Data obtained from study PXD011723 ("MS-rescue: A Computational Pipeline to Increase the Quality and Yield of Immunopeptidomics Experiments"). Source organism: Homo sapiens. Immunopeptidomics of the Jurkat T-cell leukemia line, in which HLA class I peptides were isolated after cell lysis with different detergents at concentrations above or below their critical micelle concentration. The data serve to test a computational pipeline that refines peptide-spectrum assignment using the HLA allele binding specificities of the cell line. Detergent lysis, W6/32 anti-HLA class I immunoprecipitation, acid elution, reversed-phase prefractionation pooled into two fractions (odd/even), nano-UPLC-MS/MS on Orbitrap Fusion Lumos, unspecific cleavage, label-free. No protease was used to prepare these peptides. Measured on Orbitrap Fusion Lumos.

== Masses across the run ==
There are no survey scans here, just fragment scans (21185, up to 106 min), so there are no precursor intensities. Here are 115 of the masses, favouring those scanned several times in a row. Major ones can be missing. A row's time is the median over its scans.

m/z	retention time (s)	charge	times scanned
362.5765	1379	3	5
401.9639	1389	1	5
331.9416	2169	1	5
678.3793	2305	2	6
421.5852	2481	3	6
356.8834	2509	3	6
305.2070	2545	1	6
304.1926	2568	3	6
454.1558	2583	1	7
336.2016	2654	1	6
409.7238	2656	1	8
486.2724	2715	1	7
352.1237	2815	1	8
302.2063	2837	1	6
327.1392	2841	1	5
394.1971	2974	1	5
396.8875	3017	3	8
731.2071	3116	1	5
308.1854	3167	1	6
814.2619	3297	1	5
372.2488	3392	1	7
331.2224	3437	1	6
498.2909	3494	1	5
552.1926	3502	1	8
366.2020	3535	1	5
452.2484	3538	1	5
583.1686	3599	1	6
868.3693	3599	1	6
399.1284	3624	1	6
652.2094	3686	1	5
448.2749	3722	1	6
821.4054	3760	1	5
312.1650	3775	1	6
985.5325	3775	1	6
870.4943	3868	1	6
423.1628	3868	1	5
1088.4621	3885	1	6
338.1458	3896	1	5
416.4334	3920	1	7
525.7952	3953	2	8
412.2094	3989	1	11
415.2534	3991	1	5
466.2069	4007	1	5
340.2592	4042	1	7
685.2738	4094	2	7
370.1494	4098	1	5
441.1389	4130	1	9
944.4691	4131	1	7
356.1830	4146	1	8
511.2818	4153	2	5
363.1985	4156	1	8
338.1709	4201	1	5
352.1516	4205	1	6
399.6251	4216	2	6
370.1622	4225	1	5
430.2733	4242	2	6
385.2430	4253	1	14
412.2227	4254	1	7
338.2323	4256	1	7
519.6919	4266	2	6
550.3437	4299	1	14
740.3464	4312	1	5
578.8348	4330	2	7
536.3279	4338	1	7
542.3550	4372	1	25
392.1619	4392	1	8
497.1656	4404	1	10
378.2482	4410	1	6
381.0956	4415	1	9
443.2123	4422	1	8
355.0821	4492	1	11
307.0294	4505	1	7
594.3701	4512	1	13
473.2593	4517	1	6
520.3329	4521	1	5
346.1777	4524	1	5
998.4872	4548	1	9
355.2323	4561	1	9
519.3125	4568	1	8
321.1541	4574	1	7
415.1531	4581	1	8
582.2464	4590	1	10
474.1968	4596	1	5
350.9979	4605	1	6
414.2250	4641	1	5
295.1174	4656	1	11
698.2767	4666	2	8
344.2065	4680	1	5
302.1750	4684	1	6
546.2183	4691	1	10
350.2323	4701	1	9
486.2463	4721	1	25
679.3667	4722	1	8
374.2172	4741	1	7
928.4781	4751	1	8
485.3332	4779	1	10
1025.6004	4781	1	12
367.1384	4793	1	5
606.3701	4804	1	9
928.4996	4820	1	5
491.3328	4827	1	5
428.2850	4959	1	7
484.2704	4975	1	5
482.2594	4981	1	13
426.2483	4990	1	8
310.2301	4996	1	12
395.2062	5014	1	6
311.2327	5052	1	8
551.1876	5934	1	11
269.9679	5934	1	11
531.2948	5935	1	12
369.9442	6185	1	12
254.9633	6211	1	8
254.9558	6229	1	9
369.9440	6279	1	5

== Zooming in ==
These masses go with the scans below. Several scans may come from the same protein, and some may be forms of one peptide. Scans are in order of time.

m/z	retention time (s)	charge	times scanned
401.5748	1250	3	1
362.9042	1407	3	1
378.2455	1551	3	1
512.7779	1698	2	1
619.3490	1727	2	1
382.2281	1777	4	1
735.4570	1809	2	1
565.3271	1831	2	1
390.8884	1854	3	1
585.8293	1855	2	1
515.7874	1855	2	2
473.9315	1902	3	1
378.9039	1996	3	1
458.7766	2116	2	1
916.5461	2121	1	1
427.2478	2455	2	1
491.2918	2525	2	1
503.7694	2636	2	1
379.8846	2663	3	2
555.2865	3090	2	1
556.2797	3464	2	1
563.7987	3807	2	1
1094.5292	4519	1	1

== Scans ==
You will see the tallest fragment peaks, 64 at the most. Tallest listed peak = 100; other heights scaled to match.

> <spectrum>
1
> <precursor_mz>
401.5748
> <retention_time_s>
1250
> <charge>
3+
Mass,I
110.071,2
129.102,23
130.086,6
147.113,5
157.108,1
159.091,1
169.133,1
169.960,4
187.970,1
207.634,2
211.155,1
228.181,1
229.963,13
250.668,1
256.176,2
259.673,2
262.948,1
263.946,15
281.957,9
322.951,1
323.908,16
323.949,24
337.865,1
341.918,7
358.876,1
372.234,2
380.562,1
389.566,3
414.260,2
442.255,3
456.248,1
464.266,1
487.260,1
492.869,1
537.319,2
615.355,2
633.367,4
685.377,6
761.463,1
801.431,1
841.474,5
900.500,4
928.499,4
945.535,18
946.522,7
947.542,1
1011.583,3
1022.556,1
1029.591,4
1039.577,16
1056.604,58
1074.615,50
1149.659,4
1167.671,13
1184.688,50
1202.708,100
Best match: RVWKDRSKK
Estimated probability: 0.99
Protein: Coiled-coil domain-containing protein 86 (CCDC86, Q9H6F5)
Ions assigned:
- y1-H2O, 129.102
- y1-NH3, 130.086
- y1, 147.113
- immonium W, 159.091
- a2, 228.181
- y4-H2O++, 250.668
- b2, 256.176
- y4++, 259.673
- internal RSK, 372.234
- a3, 414.260
- b3, 442.255
- b7-NH3++, 456.248
- internal KDRS, 487.260
- y5-H2O, 615.355
- y5, 633.367
- b5, 685.377
- y6, 761.463
- b6, 841.474
- y7, 947.542
- y8-NH3, 1029.591
- b8-NH3, 1039.577
- b8, 1056.604
- prec, 1202.708

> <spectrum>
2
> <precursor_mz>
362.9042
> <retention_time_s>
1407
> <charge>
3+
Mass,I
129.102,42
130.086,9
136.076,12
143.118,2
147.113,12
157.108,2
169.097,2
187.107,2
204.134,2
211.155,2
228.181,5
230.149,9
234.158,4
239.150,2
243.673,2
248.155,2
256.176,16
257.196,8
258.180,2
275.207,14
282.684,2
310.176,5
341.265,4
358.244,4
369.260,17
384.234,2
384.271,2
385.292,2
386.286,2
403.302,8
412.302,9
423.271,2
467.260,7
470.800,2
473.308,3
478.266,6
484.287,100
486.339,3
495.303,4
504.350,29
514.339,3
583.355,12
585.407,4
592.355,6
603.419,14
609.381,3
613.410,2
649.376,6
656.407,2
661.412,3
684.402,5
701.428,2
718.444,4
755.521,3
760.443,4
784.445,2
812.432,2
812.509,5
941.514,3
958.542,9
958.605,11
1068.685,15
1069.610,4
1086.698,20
Best match: RVLDVTKKK
Estimated probability: 0.99
Protein: Dehydrogenase/reductase SDR family member 6 (BDH2, Q9BUT1)
Ions assigned:
- y1-H2O, 129.102
- y1-NH3, 130.086
- y1, 147.113
- a2, 228.181
- internal TK, 230.149
- b2-NH3, 239.150
- y4-H2O++, 243.673
- b2, 256.176
- y2-H2O, 257.196
- y2-NH3, 258.180
- y2, 275.207
- a3, 341.265
- internal TKK, 358.244
- b3, 369.260
- y3-H2O, 385.292
- y3, 403.302
- b4-NH3, 467.260
- b8++, 470.800
- b4, 484.287
- y4-H2O, 486.339
- y4, 504.350
- b5, 583.355
- y5-H2O, 585.407
- y5, 603.419
- a6, 656.407
- b6, 684.402
- y6, 718.444
- prec, 1086.698
Likely also present: KVRQPPAYK [z=3] - y2 310.176, b3 384.271, y4 478.266, b5 609.381, y8 958.542

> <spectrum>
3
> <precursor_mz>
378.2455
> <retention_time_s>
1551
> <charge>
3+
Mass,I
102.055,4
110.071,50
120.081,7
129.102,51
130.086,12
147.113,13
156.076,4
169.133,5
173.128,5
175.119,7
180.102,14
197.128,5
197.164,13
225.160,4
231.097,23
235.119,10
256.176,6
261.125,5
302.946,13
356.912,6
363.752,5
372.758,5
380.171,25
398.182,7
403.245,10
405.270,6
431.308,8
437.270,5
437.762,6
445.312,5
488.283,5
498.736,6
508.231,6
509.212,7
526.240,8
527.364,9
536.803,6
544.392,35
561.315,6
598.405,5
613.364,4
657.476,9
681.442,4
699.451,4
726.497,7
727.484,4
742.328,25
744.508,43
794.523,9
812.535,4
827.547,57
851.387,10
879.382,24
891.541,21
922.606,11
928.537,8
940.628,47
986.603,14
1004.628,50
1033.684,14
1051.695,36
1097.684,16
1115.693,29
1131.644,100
Best match: KLM[Oxidation]SILRKK
Estimated probability: 0.99
Protein: PiggyBac transposable element-derived protein 2 (PGBD2, Q6P3X8)
Ions assigned:
- y1-H2O, 129.102
- y1-NH3, 130.086
- y1, 147.113
- b2-NH3, 225.160
- prec-CH4SO+++, 356.912
- y6-H2O++, 363.752
- y6++, 372.758
- y3, 431.308
- y7-H2O++, 437.270
- y7-NH3++, 437.762
- y4-NH3, 527.364
- y4, 544.392
- y5, 657.476
- y6-H2O, 726.497
- y6-NH3, 727.484
- y6, 744.508
- b7-CH4SO, 794.523
- y7-CH4SO, 827.547
- y7, 891.541
- y8-CH4SO, 940.628
- y8, 1004.628

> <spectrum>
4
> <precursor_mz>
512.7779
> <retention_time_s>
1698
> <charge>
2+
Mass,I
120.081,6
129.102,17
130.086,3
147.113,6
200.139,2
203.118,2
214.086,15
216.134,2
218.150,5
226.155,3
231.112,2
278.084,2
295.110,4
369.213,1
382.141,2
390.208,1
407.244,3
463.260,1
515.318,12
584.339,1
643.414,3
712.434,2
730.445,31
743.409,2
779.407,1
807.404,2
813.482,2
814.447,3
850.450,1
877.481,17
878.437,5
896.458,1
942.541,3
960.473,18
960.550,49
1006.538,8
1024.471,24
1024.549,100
Best match: FM[Oxidation]SKPSIAK
Estimated probability: 0.99
Protein: SLIT-ROBO Rho GTPase-activating protein 2 (SRGAP2, O75044) (or a close relative)
Ions assigned:
- immonium F, 120.081
- y1-H2O, 129.102
- y1-NH3, 130.086
- y1, 147.113
- y2-H2O, 200.139
- y2, 218.150
- b2-CH4SO, 231.112
- b2, 295.110
- internal PSIA, 369.213
- b3, 382.141
- y5, 515.318
- y6, 643.414
- y7-H2O, 712.434
- y7, 730.445
- b7-CH4SO, 743.409
- a7, 779.407
- b7, 807.404
- y8-CH4SO, 813.482
- b8-CH4SO, 814.447
- a8, 850.450
- y8, 877.481
- b8, 878.437
- prec, 1024.549

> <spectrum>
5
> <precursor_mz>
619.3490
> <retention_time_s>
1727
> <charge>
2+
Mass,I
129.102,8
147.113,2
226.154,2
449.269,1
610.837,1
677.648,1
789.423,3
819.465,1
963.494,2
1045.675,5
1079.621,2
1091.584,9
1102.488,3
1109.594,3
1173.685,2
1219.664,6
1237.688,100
Best match: GTFLVRDSSKK
Estimated probability: 0.90
Protein: Lymphocyte cytosolic protein 2 (LCP2, Q13094)
Ions assigned:
- y1-H2O, 129.102
- y1, 147.113
- y4, 449.269
- prec-NH3++, 610.837
- b7, 789.423
- y7, 819.465
- b9, 963.494
- y9, 1079.621
- b10, 1091.584
- prec, 1237.688

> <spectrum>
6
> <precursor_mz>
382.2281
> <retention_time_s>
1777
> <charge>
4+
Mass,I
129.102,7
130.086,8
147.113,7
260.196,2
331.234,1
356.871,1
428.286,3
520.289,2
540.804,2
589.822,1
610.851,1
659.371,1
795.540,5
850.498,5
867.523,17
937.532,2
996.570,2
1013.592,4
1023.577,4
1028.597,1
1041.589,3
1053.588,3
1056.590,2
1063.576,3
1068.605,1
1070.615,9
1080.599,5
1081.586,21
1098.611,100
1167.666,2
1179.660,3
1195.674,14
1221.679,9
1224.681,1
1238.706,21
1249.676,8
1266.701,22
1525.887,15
Best match: RLRRLGDSSGPALK
Estimated probability: 0.90
Protein: Septin-9 (SEPTIN9, Q9UHD8)
Ions assigned:
- y1-H2O, 129.102
- y1-NH3, 130.086
- y1, 147.113
- y2, 260.196
- y3, 331.234
- y4, 428.286
- b10-H2O++, 540.804
- b11-NH3++, 589.822
- y7, 659.371
- b7-NH3, 850.498
- b7, 867.523
- b8-NH3, 937.532
- a9, 1013.592
- b9-H2O, 1023.577
- b9, 1041.589
- a10, 1070.615
- b10-H2O, 1080.599
- b10-NH3, 1081.586
- b10, 1098.611
- a11, 1167.666
- b11, 1195.674
- a12, 1238.706
- b12-NH3, 1249.676
- b12, 1266.701
- prec, 1525.887

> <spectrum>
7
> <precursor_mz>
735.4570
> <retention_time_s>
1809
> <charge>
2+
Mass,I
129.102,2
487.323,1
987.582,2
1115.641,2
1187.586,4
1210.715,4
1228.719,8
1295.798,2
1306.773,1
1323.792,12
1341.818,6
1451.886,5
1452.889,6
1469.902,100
Best match: KLIQEKKDNLLK
Estimated probability: 0.99
Protein: Kinetochore protein Spc25 (SPC25, Q9HBM1)
Ions assigned:
- y1-H2O, 129.102
- y4, 487.323
- y8, 987.582
- y9, 1115.641
- b10, 1210.715
- y10, 1228.719
- a11, 1295.798
- b11-NH3, 1306.773
- b11, 1323.792
- y11, 1341.818
- prec, 1469.902

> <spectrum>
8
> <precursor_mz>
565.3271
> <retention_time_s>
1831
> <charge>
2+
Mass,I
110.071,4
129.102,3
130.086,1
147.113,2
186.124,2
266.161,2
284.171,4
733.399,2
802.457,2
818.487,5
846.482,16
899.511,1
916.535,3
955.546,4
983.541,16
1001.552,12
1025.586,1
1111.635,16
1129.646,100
Best match: NVYRVTIHK
Estimated probability: 0.99
Protein: Pre-mRNA-processing-splicing factor 8 (PRPF8, Q6P2Q9)
Ions assigned:
- immonium H, 110.071
- y1-H2O, 129.102
- y1-NH3, 130.086
- y1, 147.113
- a2, 186.124
- y2-H2O, 266.161
- y2, 284.171
- b6, 733.399
- a7, 818.487
- b7, 846.482
- y7-NH3, 899.511
- y7, 916.535
- a8, 955.546
- b8, 983.541
- prec, 1129.646

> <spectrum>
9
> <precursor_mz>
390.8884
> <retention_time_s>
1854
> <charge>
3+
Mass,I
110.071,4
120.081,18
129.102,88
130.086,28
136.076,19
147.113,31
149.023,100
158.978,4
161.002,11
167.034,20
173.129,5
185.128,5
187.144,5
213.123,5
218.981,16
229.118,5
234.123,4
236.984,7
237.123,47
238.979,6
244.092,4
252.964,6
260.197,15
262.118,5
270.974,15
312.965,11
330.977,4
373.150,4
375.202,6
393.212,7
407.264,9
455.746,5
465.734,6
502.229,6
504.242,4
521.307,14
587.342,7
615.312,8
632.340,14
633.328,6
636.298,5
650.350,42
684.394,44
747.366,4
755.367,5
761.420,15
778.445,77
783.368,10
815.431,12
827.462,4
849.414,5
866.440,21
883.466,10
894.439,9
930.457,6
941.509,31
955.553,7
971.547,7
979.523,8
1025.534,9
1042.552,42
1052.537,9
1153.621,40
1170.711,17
Best match: KTYKENFLK
Estimated probability: 0.99
Protein: Ubiquitin carboxyl-terminal hydrolase 39 (USP39, Q53GS9)
Ions assigned:
- immonium F, 120.081
- y1-H2O, 129.102
- y1-NH3, 130.086
- immonium Y, 136.076
- y1, 147.113
- b2-NH3, 213.123
- y2, 260.197
- b3-H2O, 375.202
- b3, 393.212
- y3, 407.264
- internal ENFL, 504.242
- b4, 521.307
- b5-H2O, 632.340
- b5-NH3, 633.328
- b5, 650.350
- b6-NH3, 747.366
- y6-NH3, 761.420
- y6, 778.445
- b7-NH3, 894.439
- y7, 941.509
- y8-NH3, 1025.534
- y8, 1042.552

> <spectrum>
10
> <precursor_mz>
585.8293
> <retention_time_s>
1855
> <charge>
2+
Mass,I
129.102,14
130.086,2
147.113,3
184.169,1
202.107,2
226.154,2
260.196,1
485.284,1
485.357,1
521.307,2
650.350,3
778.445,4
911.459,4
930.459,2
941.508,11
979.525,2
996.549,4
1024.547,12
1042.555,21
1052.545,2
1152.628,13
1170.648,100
The same neutral mass as scan 9, at another charge and at about the same time. The peaks in common include scan 9's b4, b5, y1, y2, y6, y7 and y8.
Best match: KTYKENFLK
Estimated probability: 0.99
Protein: Ubiquitin carboxyl-terminal hydrolase 39 (USP39, Q53GS9)
Ions assigned:
- y1-H2O, 129.102
- y1-NH3, 130.086
- y1, 147.113
- y2, 260.196
- b4, 521.307
- b5, 650.350
- y6, 778.445
- b7, 911.459
- y7, 941.508
- a8, 996.549
- b8, 1024.547
- y8, 1042.555
- prec, 1170.648

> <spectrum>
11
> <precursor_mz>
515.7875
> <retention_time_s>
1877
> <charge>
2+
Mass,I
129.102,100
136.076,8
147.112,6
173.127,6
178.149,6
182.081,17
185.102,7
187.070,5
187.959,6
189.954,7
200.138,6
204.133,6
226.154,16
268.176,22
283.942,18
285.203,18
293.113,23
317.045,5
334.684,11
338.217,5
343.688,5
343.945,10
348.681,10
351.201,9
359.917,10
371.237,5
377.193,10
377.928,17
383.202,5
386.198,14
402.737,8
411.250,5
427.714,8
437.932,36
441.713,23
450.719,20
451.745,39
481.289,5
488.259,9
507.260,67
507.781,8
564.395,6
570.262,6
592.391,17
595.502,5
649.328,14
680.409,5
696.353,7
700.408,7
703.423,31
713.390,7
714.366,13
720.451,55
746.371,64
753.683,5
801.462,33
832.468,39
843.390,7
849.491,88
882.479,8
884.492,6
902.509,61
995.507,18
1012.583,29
Best match: KRPPLQEY
Estimated probability: 0.99
Protein: Regulator of nonsense transcripts 2 (UPF2, Q9HAU5)
Ions assigned:
- immonium Y, 136.076
- y1, 182.081
- b2-NH3, 268.176
- b2, 285.203
- y2-H2O, 293.113
- a5, 564.395
- b5, 592.391
- b6-NH3, 703.423
- b6, 720.451
- y6, 746.371
- b7-NH3, 832.468
- b7, 849.491

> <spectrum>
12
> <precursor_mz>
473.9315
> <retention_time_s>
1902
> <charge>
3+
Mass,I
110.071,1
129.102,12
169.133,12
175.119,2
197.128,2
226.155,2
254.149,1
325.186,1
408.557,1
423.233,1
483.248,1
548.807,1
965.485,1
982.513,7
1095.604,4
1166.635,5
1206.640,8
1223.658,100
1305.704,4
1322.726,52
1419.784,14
Best match: PVGAIHNAESLRR
Estimated probability: 0.99
Protein: Mitochondrial chaperone BCS1 (BCS1L, Q9Y276)
Ions assigned:
- immonium H, 110.071
- a2, 169.133
- y1, 175.119
- b2, 197.128
- a3, 226.155
- b3, 254.149
- b4, 325.186
- y11+++, 408.557
- y7++, 423.233
- y8-NH3++, 483.248
- y8-NH3, 965.485
- y8, 982.513
- y9, 1095.604
- y10, 1166.635
- y11-NH3, 1206.640
- y11, 1223.658
- y12-NH3, 1305.704
- y12, 1322.726
- prec, 1419.784

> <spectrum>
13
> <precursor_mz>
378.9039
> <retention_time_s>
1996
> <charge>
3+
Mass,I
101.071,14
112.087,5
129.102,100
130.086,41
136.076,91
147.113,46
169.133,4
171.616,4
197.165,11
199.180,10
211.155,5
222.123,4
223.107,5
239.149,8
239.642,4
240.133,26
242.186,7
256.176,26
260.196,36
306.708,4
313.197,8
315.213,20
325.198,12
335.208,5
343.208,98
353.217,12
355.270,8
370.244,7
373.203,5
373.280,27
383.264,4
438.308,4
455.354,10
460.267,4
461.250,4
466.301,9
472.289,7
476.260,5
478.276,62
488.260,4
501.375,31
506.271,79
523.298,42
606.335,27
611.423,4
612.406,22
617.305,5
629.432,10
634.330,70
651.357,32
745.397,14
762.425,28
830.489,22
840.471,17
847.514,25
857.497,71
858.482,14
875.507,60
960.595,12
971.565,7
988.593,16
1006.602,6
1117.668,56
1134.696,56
Best match: RVSYQKLLK
Estimated probability: 0.99
Protein: Pre-mRNA-processing-splicing factor 8 (PRPF8, Q6P2Q9)
Ions assigned:
- immonium Q, 101.071
- immonium R-NH3, 112.087
- y1-H2O, 129.102
- y1-NH3, 130.086
- immonium Y, 136.076
- y1, 147.113
- b2-NH3, 239.149
- y2-H2O, 242.186
- b2, 256.176
- y2, 260.196
- y5-NH3++, 306.708
- a3, 315.213
- b3-H2O, 325.198
- b3, 343.208
- y3-H2O, 355.270
- internal QKL, 370.244
- b6-NH3++, 373.203
- y3, 373.280
- a4, 478.276
- b4-H2O, 488.260
- y4, 501.375
- b4, 506.271
- a5, 606.335
- y5-NH3, 612.406
- b5-NH3, 617.305
- y5, 629.432
- b5, 634.330
- b6-NH3, 745.397
- b6, 762.425
- a7, 847.514
- b7-H2O, 857.497
- b7-NH3, 858.482
- b7, 875.507
- a8, 960.595
- b8-NH3, 971.565
- b8, 988.593
- prec, 1134.696

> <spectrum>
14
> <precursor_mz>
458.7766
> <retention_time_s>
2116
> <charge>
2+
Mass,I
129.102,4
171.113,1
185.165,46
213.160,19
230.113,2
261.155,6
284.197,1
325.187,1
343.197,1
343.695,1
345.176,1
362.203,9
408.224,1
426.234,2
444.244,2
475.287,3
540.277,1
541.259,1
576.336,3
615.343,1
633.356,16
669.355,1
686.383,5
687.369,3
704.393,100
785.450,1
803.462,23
Best match: IVAGTLTNK
Estimated probability: 0.99
Protein: NADH dehydrogenase [ubiquinone] iron-sulfur protein 7, mitochondrial (NDUFS7, O75251)
Ions assigned:
- y1-H2O, 129.102
- internal VA, 171.113
- a2, 185.165
- b2, 213.160
- internal AGT, 230.113
- y2, 261.155
- b3, 284.197
- internal AGTL, 343.197
- y7-H2O++, 343.695
- y3-NH3, 345.176
- y3, 362.203
- y4, 475.287
- y5, 576.336
- y6-H2O, 615.343
- y6, 633.356
- y7-H2O, 686.383
- y7-NH3, 687.369
- y7, 704.393
- y8-H2O, 785.450
- y8, 803.462

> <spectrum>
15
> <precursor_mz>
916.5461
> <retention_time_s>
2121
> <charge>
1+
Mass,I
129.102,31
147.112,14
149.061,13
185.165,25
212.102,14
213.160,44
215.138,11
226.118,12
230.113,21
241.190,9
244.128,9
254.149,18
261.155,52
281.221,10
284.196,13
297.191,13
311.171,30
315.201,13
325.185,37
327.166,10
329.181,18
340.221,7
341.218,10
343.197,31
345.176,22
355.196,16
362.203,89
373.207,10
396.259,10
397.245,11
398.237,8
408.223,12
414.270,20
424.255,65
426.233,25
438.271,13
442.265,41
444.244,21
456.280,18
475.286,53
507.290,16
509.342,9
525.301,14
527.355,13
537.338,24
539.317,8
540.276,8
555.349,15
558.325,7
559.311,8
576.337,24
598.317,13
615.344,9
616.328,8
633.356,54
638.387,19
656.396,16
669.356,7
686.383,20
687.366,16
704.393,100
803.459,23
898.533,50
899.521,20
Same neutral mass as scan 14, in a different charge state and at about the same time. The peaks in common include scan 14's b3, y2, y3, y4, y5, y6, y7 and y8.
Best match: IVAGTLTNK
Estimated probability: 0.99
Protein: NADH dehydrogenase [ubiquinone] iron-sulfur protein 7, mitochondrial (NDUFS7, O75251)
Ions assigned:
- y1-H2O, 129.102
- y1, 147.112
- a2, 185.165
- internal AGT-H2O, 212.102
- b2, 213.160
- internal TL, 215.138
- internal AGT, 230.113
- y2, 261.155
- b3, 284.196
- internal LTN-H2O, 311.171
- internal LTN, 329.181
- b4, 341.218
- internal AGTL, 343.197
- y3, 362.203
- internal GTLT, 373.207
- a5, 414.270
- b5-H2O, 424.255
- b5, 442.265
- y4, 475.286
- a6, 527.355
- b6-H2O, 537.338
- b6, 555.349
- y5-H2O, 558.325
- y5-NH3, 559.311
- y5, 576.337
- y6-H2O, 615.344
- y6-NH3, 616.328
- y6, 633.356
- b7-H2O, 638.387
- b7, 656.396
- y7-H2O, 686.383
- y7-NH3, 687.366
- y7, 704.393
- y8, 803.459
- prec-H2O, 898.533
- prec-NH3, 899.521

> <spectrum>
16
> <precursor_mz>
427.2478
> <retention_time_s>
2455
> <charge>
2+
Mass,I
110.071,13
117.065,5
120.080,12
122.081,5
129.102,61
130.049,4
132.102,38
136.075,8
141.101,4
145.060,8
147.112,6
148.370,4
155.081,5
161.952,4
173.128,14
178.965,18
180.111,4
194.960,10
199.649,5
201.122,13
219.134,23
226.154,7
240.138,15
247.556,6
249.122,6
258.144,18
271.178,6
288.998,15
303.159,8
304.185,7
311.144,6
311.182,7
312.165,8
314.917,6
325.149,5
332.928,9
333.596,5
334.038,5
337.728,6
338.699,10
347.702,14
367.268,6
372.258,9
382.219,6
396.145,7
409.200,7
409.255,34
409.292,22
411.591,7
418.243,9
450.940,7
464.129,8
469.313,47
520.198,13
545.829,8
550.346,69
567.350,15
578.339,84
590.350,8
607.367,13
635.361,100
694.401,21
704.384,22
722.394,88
Best match: GPRAPVGSI
Estimated probability: 0.98
Protein: AF4/FMR2 family member 3 (AFF3, P51826)
Ions assigned:
- internal GS-CO, 117.065
- y1, 132.102
- internal GS, 145.060
- b2, 155.081
- y2-H2O, 201.122
- y2, 219.134
- b5++, 240.138
- y3-H2O, 258.144
- b3, 311.182
- b4, 382.219
- prec-H2O++, 418.243
- a6, 550.346
- b6, 578.339
- a7, 607.367
- b7, 635.361
- a8, 694.401
- b8-H2O, 704.384
- b8, 722.394

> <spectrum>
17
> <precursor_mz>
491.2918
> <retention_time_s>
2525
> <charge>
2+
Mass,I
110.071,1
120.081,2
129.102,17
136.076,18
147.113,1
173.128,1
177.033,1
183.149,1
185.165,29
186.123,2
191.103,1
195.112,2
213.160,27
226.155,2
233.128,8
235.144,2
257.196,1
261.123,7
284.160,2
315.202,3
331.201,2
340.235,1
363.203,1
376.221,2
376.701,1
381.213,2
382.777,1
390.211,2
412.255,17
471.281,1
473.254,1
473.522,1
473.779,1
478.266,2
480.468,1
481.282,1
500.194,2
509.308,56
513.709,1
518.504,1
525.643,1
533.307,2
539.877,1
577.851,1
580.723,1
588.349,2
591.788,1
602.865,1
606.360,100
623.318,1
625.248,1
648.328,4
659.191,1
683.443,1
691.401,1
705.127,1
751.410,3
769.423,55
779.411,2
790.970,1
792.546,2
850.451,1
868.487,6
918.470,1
Best match: IVYPPPPAK
Estimated probability: 0.99
Protein: Sentrin-specific protease 6 (SENP6, Q9GZR1)
Ions assigned:
- y1-H2O, 129.102
- immonium Y, 136.076
- y1, 147.113
- a2, 185.165
- internal PP, 195.112
- b2, 213.160
- internal YP-CO, 233.128
- internal YP, 261.123
- y3, 315.202
- internal PPPA, 363.203
- b3, 376.221
- y7-NH3++, 376.701
- y4, 412.255
- y5, 509.308
- y6, 606.360
- y7, 769.423
- y8, 868.487

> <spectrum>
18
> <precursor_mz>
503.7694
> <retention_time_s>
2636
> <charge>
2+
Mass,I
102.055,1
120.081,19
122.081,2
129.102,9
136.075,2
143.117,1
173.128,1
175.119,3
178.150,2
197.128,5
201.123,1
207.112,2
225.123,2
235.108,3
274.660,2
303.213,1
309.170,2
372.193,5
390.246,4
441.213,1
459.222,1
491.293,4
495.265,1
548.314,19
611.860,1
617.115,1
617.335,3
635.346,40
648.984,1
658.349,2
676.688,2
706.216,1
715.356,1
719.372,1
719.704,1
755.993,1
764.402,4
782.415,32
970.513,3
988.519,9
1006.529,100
Best match: [Gln->pyro-Glu]-QIFSGTSKR
Estimated probability: 0.99
Protein: N-myc-interactor (NMI, Q13287)
Ions assigned:
- immonium F, 120.081
- y1, 175.119
- a2, 197.128
- b2-H2O, 207.112
- b2, 225.123
- internal FS, 235.108
- y5++, 274.660
- y2, 303.213
- y6-H2O++, 309.170
- b3, 372.193
- y3, 390.246
- b4-H2O, 441.213
- b4, 459.222
- y4, 491.293
- y5, 548.314
- y6-H2O, 617.335
- y6, 635.346
- y7-H2O, 764.402
- y7, 782.415
- prec, 1006.529

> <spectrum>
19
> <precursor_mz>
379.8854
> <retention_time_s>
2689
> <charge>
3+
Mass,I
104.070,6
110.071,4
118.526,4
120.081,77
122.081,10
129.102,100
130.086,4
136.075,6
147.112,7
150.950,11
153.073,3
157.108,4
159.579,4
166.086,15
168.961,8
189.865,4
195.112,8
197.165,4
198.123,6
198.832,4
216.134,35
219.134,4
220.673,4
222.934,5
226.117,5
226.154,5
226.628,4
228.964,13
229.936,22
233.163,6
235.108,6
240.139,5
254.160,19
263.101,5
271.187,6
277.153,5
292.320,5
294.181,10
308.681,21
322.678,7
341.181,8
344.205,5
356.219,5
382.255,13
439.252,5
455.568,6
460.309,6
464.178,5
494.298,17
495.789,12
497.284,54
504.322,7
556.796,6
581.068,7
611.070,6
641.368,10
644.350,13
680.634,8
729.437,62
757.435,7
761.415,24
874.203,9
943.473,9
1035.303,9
Best match: RPKDFLSKF
Estimated probability: 0.99
Protein: NADH dehydrogenase [ubiquinone] 1 alpha subcomplex subunit 6 (NDUFA6, P56556)
Ions assigned:
- immonium F, 120.081
- y1, 166.086
- b4-H2O++, 240.139
- b2, 254.160
- y2-NH3, 277.153
- y2, 294.181
- b5++, 322.678
- internal PKD, 341.181
- b3, 382.255
- y4, 494.298
- b4, 497.284
- y5, 641.368
- b5, 644.350
- a6, 729.437
- b6, 757.435

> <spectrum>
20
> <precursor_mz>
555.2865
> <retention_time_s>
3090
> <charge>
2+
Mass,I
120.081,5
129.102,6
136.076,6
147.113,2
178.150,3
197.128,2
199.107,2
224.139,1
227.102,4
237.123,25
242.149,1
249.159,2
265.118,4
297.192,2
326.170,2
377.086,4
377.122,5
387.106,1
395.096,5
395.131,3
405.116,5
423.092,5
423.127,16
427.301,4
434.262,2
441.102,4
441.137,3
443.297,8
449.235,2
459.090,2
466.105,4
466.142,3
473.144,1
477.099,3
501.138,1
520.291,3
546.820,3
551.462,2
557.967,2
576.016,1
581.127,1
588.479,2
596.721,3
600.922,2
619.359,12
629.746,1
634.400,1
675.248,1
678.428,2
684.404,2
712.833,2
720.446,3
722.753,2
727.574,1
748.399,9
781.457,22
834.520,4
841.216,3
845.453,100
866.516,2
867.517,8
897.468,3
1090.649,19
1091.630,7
Best match: TYPEVVRM[Oxidation]V
Estimated probability: 0.99
Protein: Serine/threonine-protein phosphatase 2A 56 kDa regulatory subunit epsilon isoform (PPP2R5E, Q16537)
Ions assigned:
- immonium Y, 136.076
- internal PE-CO, 199.107
- internal PE, 227.102
- a2, 237.123
- b2, 265.118
- internal PEV, 326.170
- y4, 520.291
- y5, 619.359
- y6-CH4SO, 684.404
- y6, 748.399
- y7-CH4SO, 781.457
- b7, 845.453

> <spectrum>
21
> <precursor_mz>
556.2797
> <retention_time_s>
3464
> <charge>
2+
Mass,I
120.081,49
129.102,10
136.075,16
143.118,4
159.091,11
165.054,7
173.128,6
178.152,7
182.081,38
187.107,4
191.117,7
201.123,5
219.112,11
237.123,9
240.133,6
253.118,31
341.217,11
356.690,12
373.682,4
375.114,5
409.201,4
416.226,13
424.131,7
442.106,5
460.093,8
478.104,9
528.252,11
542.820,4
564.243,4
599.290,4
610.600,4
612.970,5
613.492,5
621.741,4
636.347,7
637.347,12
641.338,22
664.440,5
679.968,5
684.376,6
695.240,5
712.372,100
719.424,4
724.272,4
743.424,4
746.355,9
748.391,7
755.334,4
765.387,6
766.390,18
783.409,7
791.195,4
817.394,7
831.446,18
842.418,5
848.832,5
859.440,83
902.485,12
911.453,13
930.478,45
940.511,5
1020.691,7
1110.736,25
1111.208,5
Best match: QRQDIAFAY
Estimated probability: 0.99
Protein: Annexin A2 (ANXA2, P07355)
Ions assigned:
- immonium F, 120.081
- immonium Y, 136.075
- y1, 182.081
- internal AF-CO, 191.117
- internal AF, 219.112
- y2, 253.118
- b6++, 356.690
- b4, 528.252
- b5, 641.338
- a6, 684.376
- b6, 712.372
- a7, 831.446
- b7-NH3, 842.418
- b7, 859.440
- a8, 902.485
- b8, 930.478

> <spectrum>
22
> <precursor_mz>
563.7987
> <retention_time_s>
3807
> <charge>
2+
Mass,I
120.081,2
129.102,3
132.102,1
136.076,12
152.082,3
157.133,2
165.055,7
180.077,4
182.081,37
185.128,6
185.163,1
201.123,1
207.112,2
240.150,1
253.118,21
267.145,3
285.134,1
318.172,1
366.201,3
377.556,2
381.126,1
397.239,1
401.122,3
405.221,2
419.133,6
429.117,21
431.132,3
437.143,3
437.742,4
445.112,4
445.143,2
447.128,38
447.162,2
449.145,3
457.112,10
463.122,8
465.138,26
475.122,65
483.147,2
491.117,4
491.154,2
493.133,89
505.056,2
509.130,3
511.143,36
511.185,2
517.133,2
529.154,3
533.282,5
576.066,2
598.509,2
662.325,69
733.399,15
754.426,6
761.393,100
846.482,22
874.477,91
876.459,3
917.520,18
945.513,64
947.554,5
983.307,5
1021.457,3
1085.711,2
Best match: RTFQEVLAY
Estimated probability: 0.99
Protein: Focadhesin (FOCAD, Q5VW36)
Ions assigned:
- immonium F, 120.081
- immonium Y, 136.076
- internal LA-CO, 157.133
- y1, 182.081
- internal LA, 185.128
- y2, 253.118
- b4++, 267.145
- y3, 366.201
- b3, 405.221
- b7++, 437.742
- b4, 533.282
- b5, 662.325
- a6, 733.399
- b6, 761.393
- a7, 846.482
- b7, 874.477
- a8, 917.520
- b8, 945.513

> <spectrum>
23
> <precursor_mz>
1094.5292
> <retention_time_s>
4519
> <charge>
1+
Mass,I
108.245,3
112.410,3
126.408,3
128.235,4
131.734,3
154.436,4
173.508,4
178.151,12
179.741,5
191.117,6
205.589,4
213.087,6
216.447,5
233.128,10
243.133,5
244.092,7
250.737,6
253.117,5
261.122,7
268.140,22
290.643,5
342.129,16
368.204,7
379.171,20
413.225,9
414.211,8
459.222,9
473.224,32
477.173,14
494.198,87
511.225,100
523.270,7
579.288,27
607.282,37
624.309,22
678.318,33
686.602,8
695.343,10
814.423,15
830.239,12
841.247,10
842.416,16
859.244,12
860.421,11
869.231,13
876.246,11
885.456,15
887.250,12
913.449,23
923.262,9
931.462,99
Compared with scan 21, this peptide measures about 17.02 Da lighter. Shared peaks include that scan's y2. Moved by the same mass: scan 21's b4 to 511.225, b5 to 624.309, b6 to 695.343, b7 to 842.416, b8 to 913.449.
Best match: [Gln->pyro-Glu]-QRQDIAFAY
Estimated probability: 0.99
Protein: Annexin A2 (ANXA2, P07355)
Ions assigned:
- internal QD, 244.092
- y2, 253.117
- b2, 268.140
- a3, 368.204
- b4-NH3, 494.198
- b4, 511.225
- b5-NH3, 607.282
- b5, 624.309
- b6-NH3, 678.318
- b6, 695.343
- a7, 814.423
- b7, 842.416
- a8, 885.456
- b8, 913.449

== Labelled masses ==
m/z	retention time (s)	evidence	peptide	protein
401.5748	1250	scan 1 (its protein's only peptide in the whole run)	RVWKDRSKK	CCDC86 (rests on one peptide)
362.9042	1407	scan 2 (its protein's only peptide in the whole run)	RVLDVTKKK	BDH2 (rests on one peptide)
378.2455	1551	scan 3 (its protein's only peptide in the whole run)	KLM[Oxidation]SILRKK	PGBD2 (rests on one peptide)
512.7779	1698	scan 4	FM[Oxidation]SKPSIAK	SRGAP2 (or a close relative)
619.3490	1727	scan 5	GTFLVRDSSKK	LCP2
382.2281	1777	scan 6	RLRRLGDSSGPALK	SEPTIN9
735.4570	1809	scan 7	KLIQEKKDNLLK	SPC25
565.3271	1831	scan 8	NVYRVTIHK	PRPF8
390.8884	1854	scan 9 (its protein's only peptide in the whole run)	KTYKENFLK	USP39 (rests on one peptide)
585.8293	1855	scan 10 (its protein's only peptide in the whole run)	KTYKENFLK	USP39 (rests on one peptide)
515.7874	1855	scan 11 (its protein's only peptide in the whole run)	KRPPLQEY	UPF2 (rests on one peptide)
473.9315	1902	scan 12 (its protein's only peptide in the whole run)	PVGAIHNAESLRR	BCS1L (rests on one peptide)
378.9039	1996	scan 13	RVSYQKLLK	PRPF8
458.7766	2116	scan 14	IVAGTLTNK	NDUFS7
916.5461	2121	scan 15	IVAGTLTNK	NDUFS7
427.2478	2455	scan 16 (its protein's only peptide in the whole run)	GPRAPVGSI	AFF3 (rests on one peptide)
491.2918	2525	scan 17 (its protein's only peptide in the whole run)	IVYPPPPAK	SENP6 (rests on one peptide)
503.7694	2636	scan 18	[Gln->pyro-Glu]-QIFSGTSKR	NMI
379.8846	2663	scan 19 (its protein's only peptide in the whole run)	RPKDFLSKF	NDUFA6 (rests on one peptide)
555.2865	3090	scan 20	TYPEVVRM[Oxidation]V	PPP2R5E
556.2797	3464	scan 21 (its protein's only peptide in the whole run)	QRQDIAFAY	ANXA2 (rests on one peptide)
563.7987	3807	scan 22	RTFQEVLAY	FOCAD
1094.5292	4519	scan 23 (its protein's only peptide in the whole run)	[Gln->pyro-Glu]-QRQDIAFAY	ANXA2 (rests on one peptide)

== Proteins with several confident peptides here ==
- Scans 8 and 13: 2 peptides of Pre-mRNA-processing-splicing factor 8 (PRPF8, Q6P2Q9). These scans cover residues 444-452 and 1784-1792 of its 2335 residues.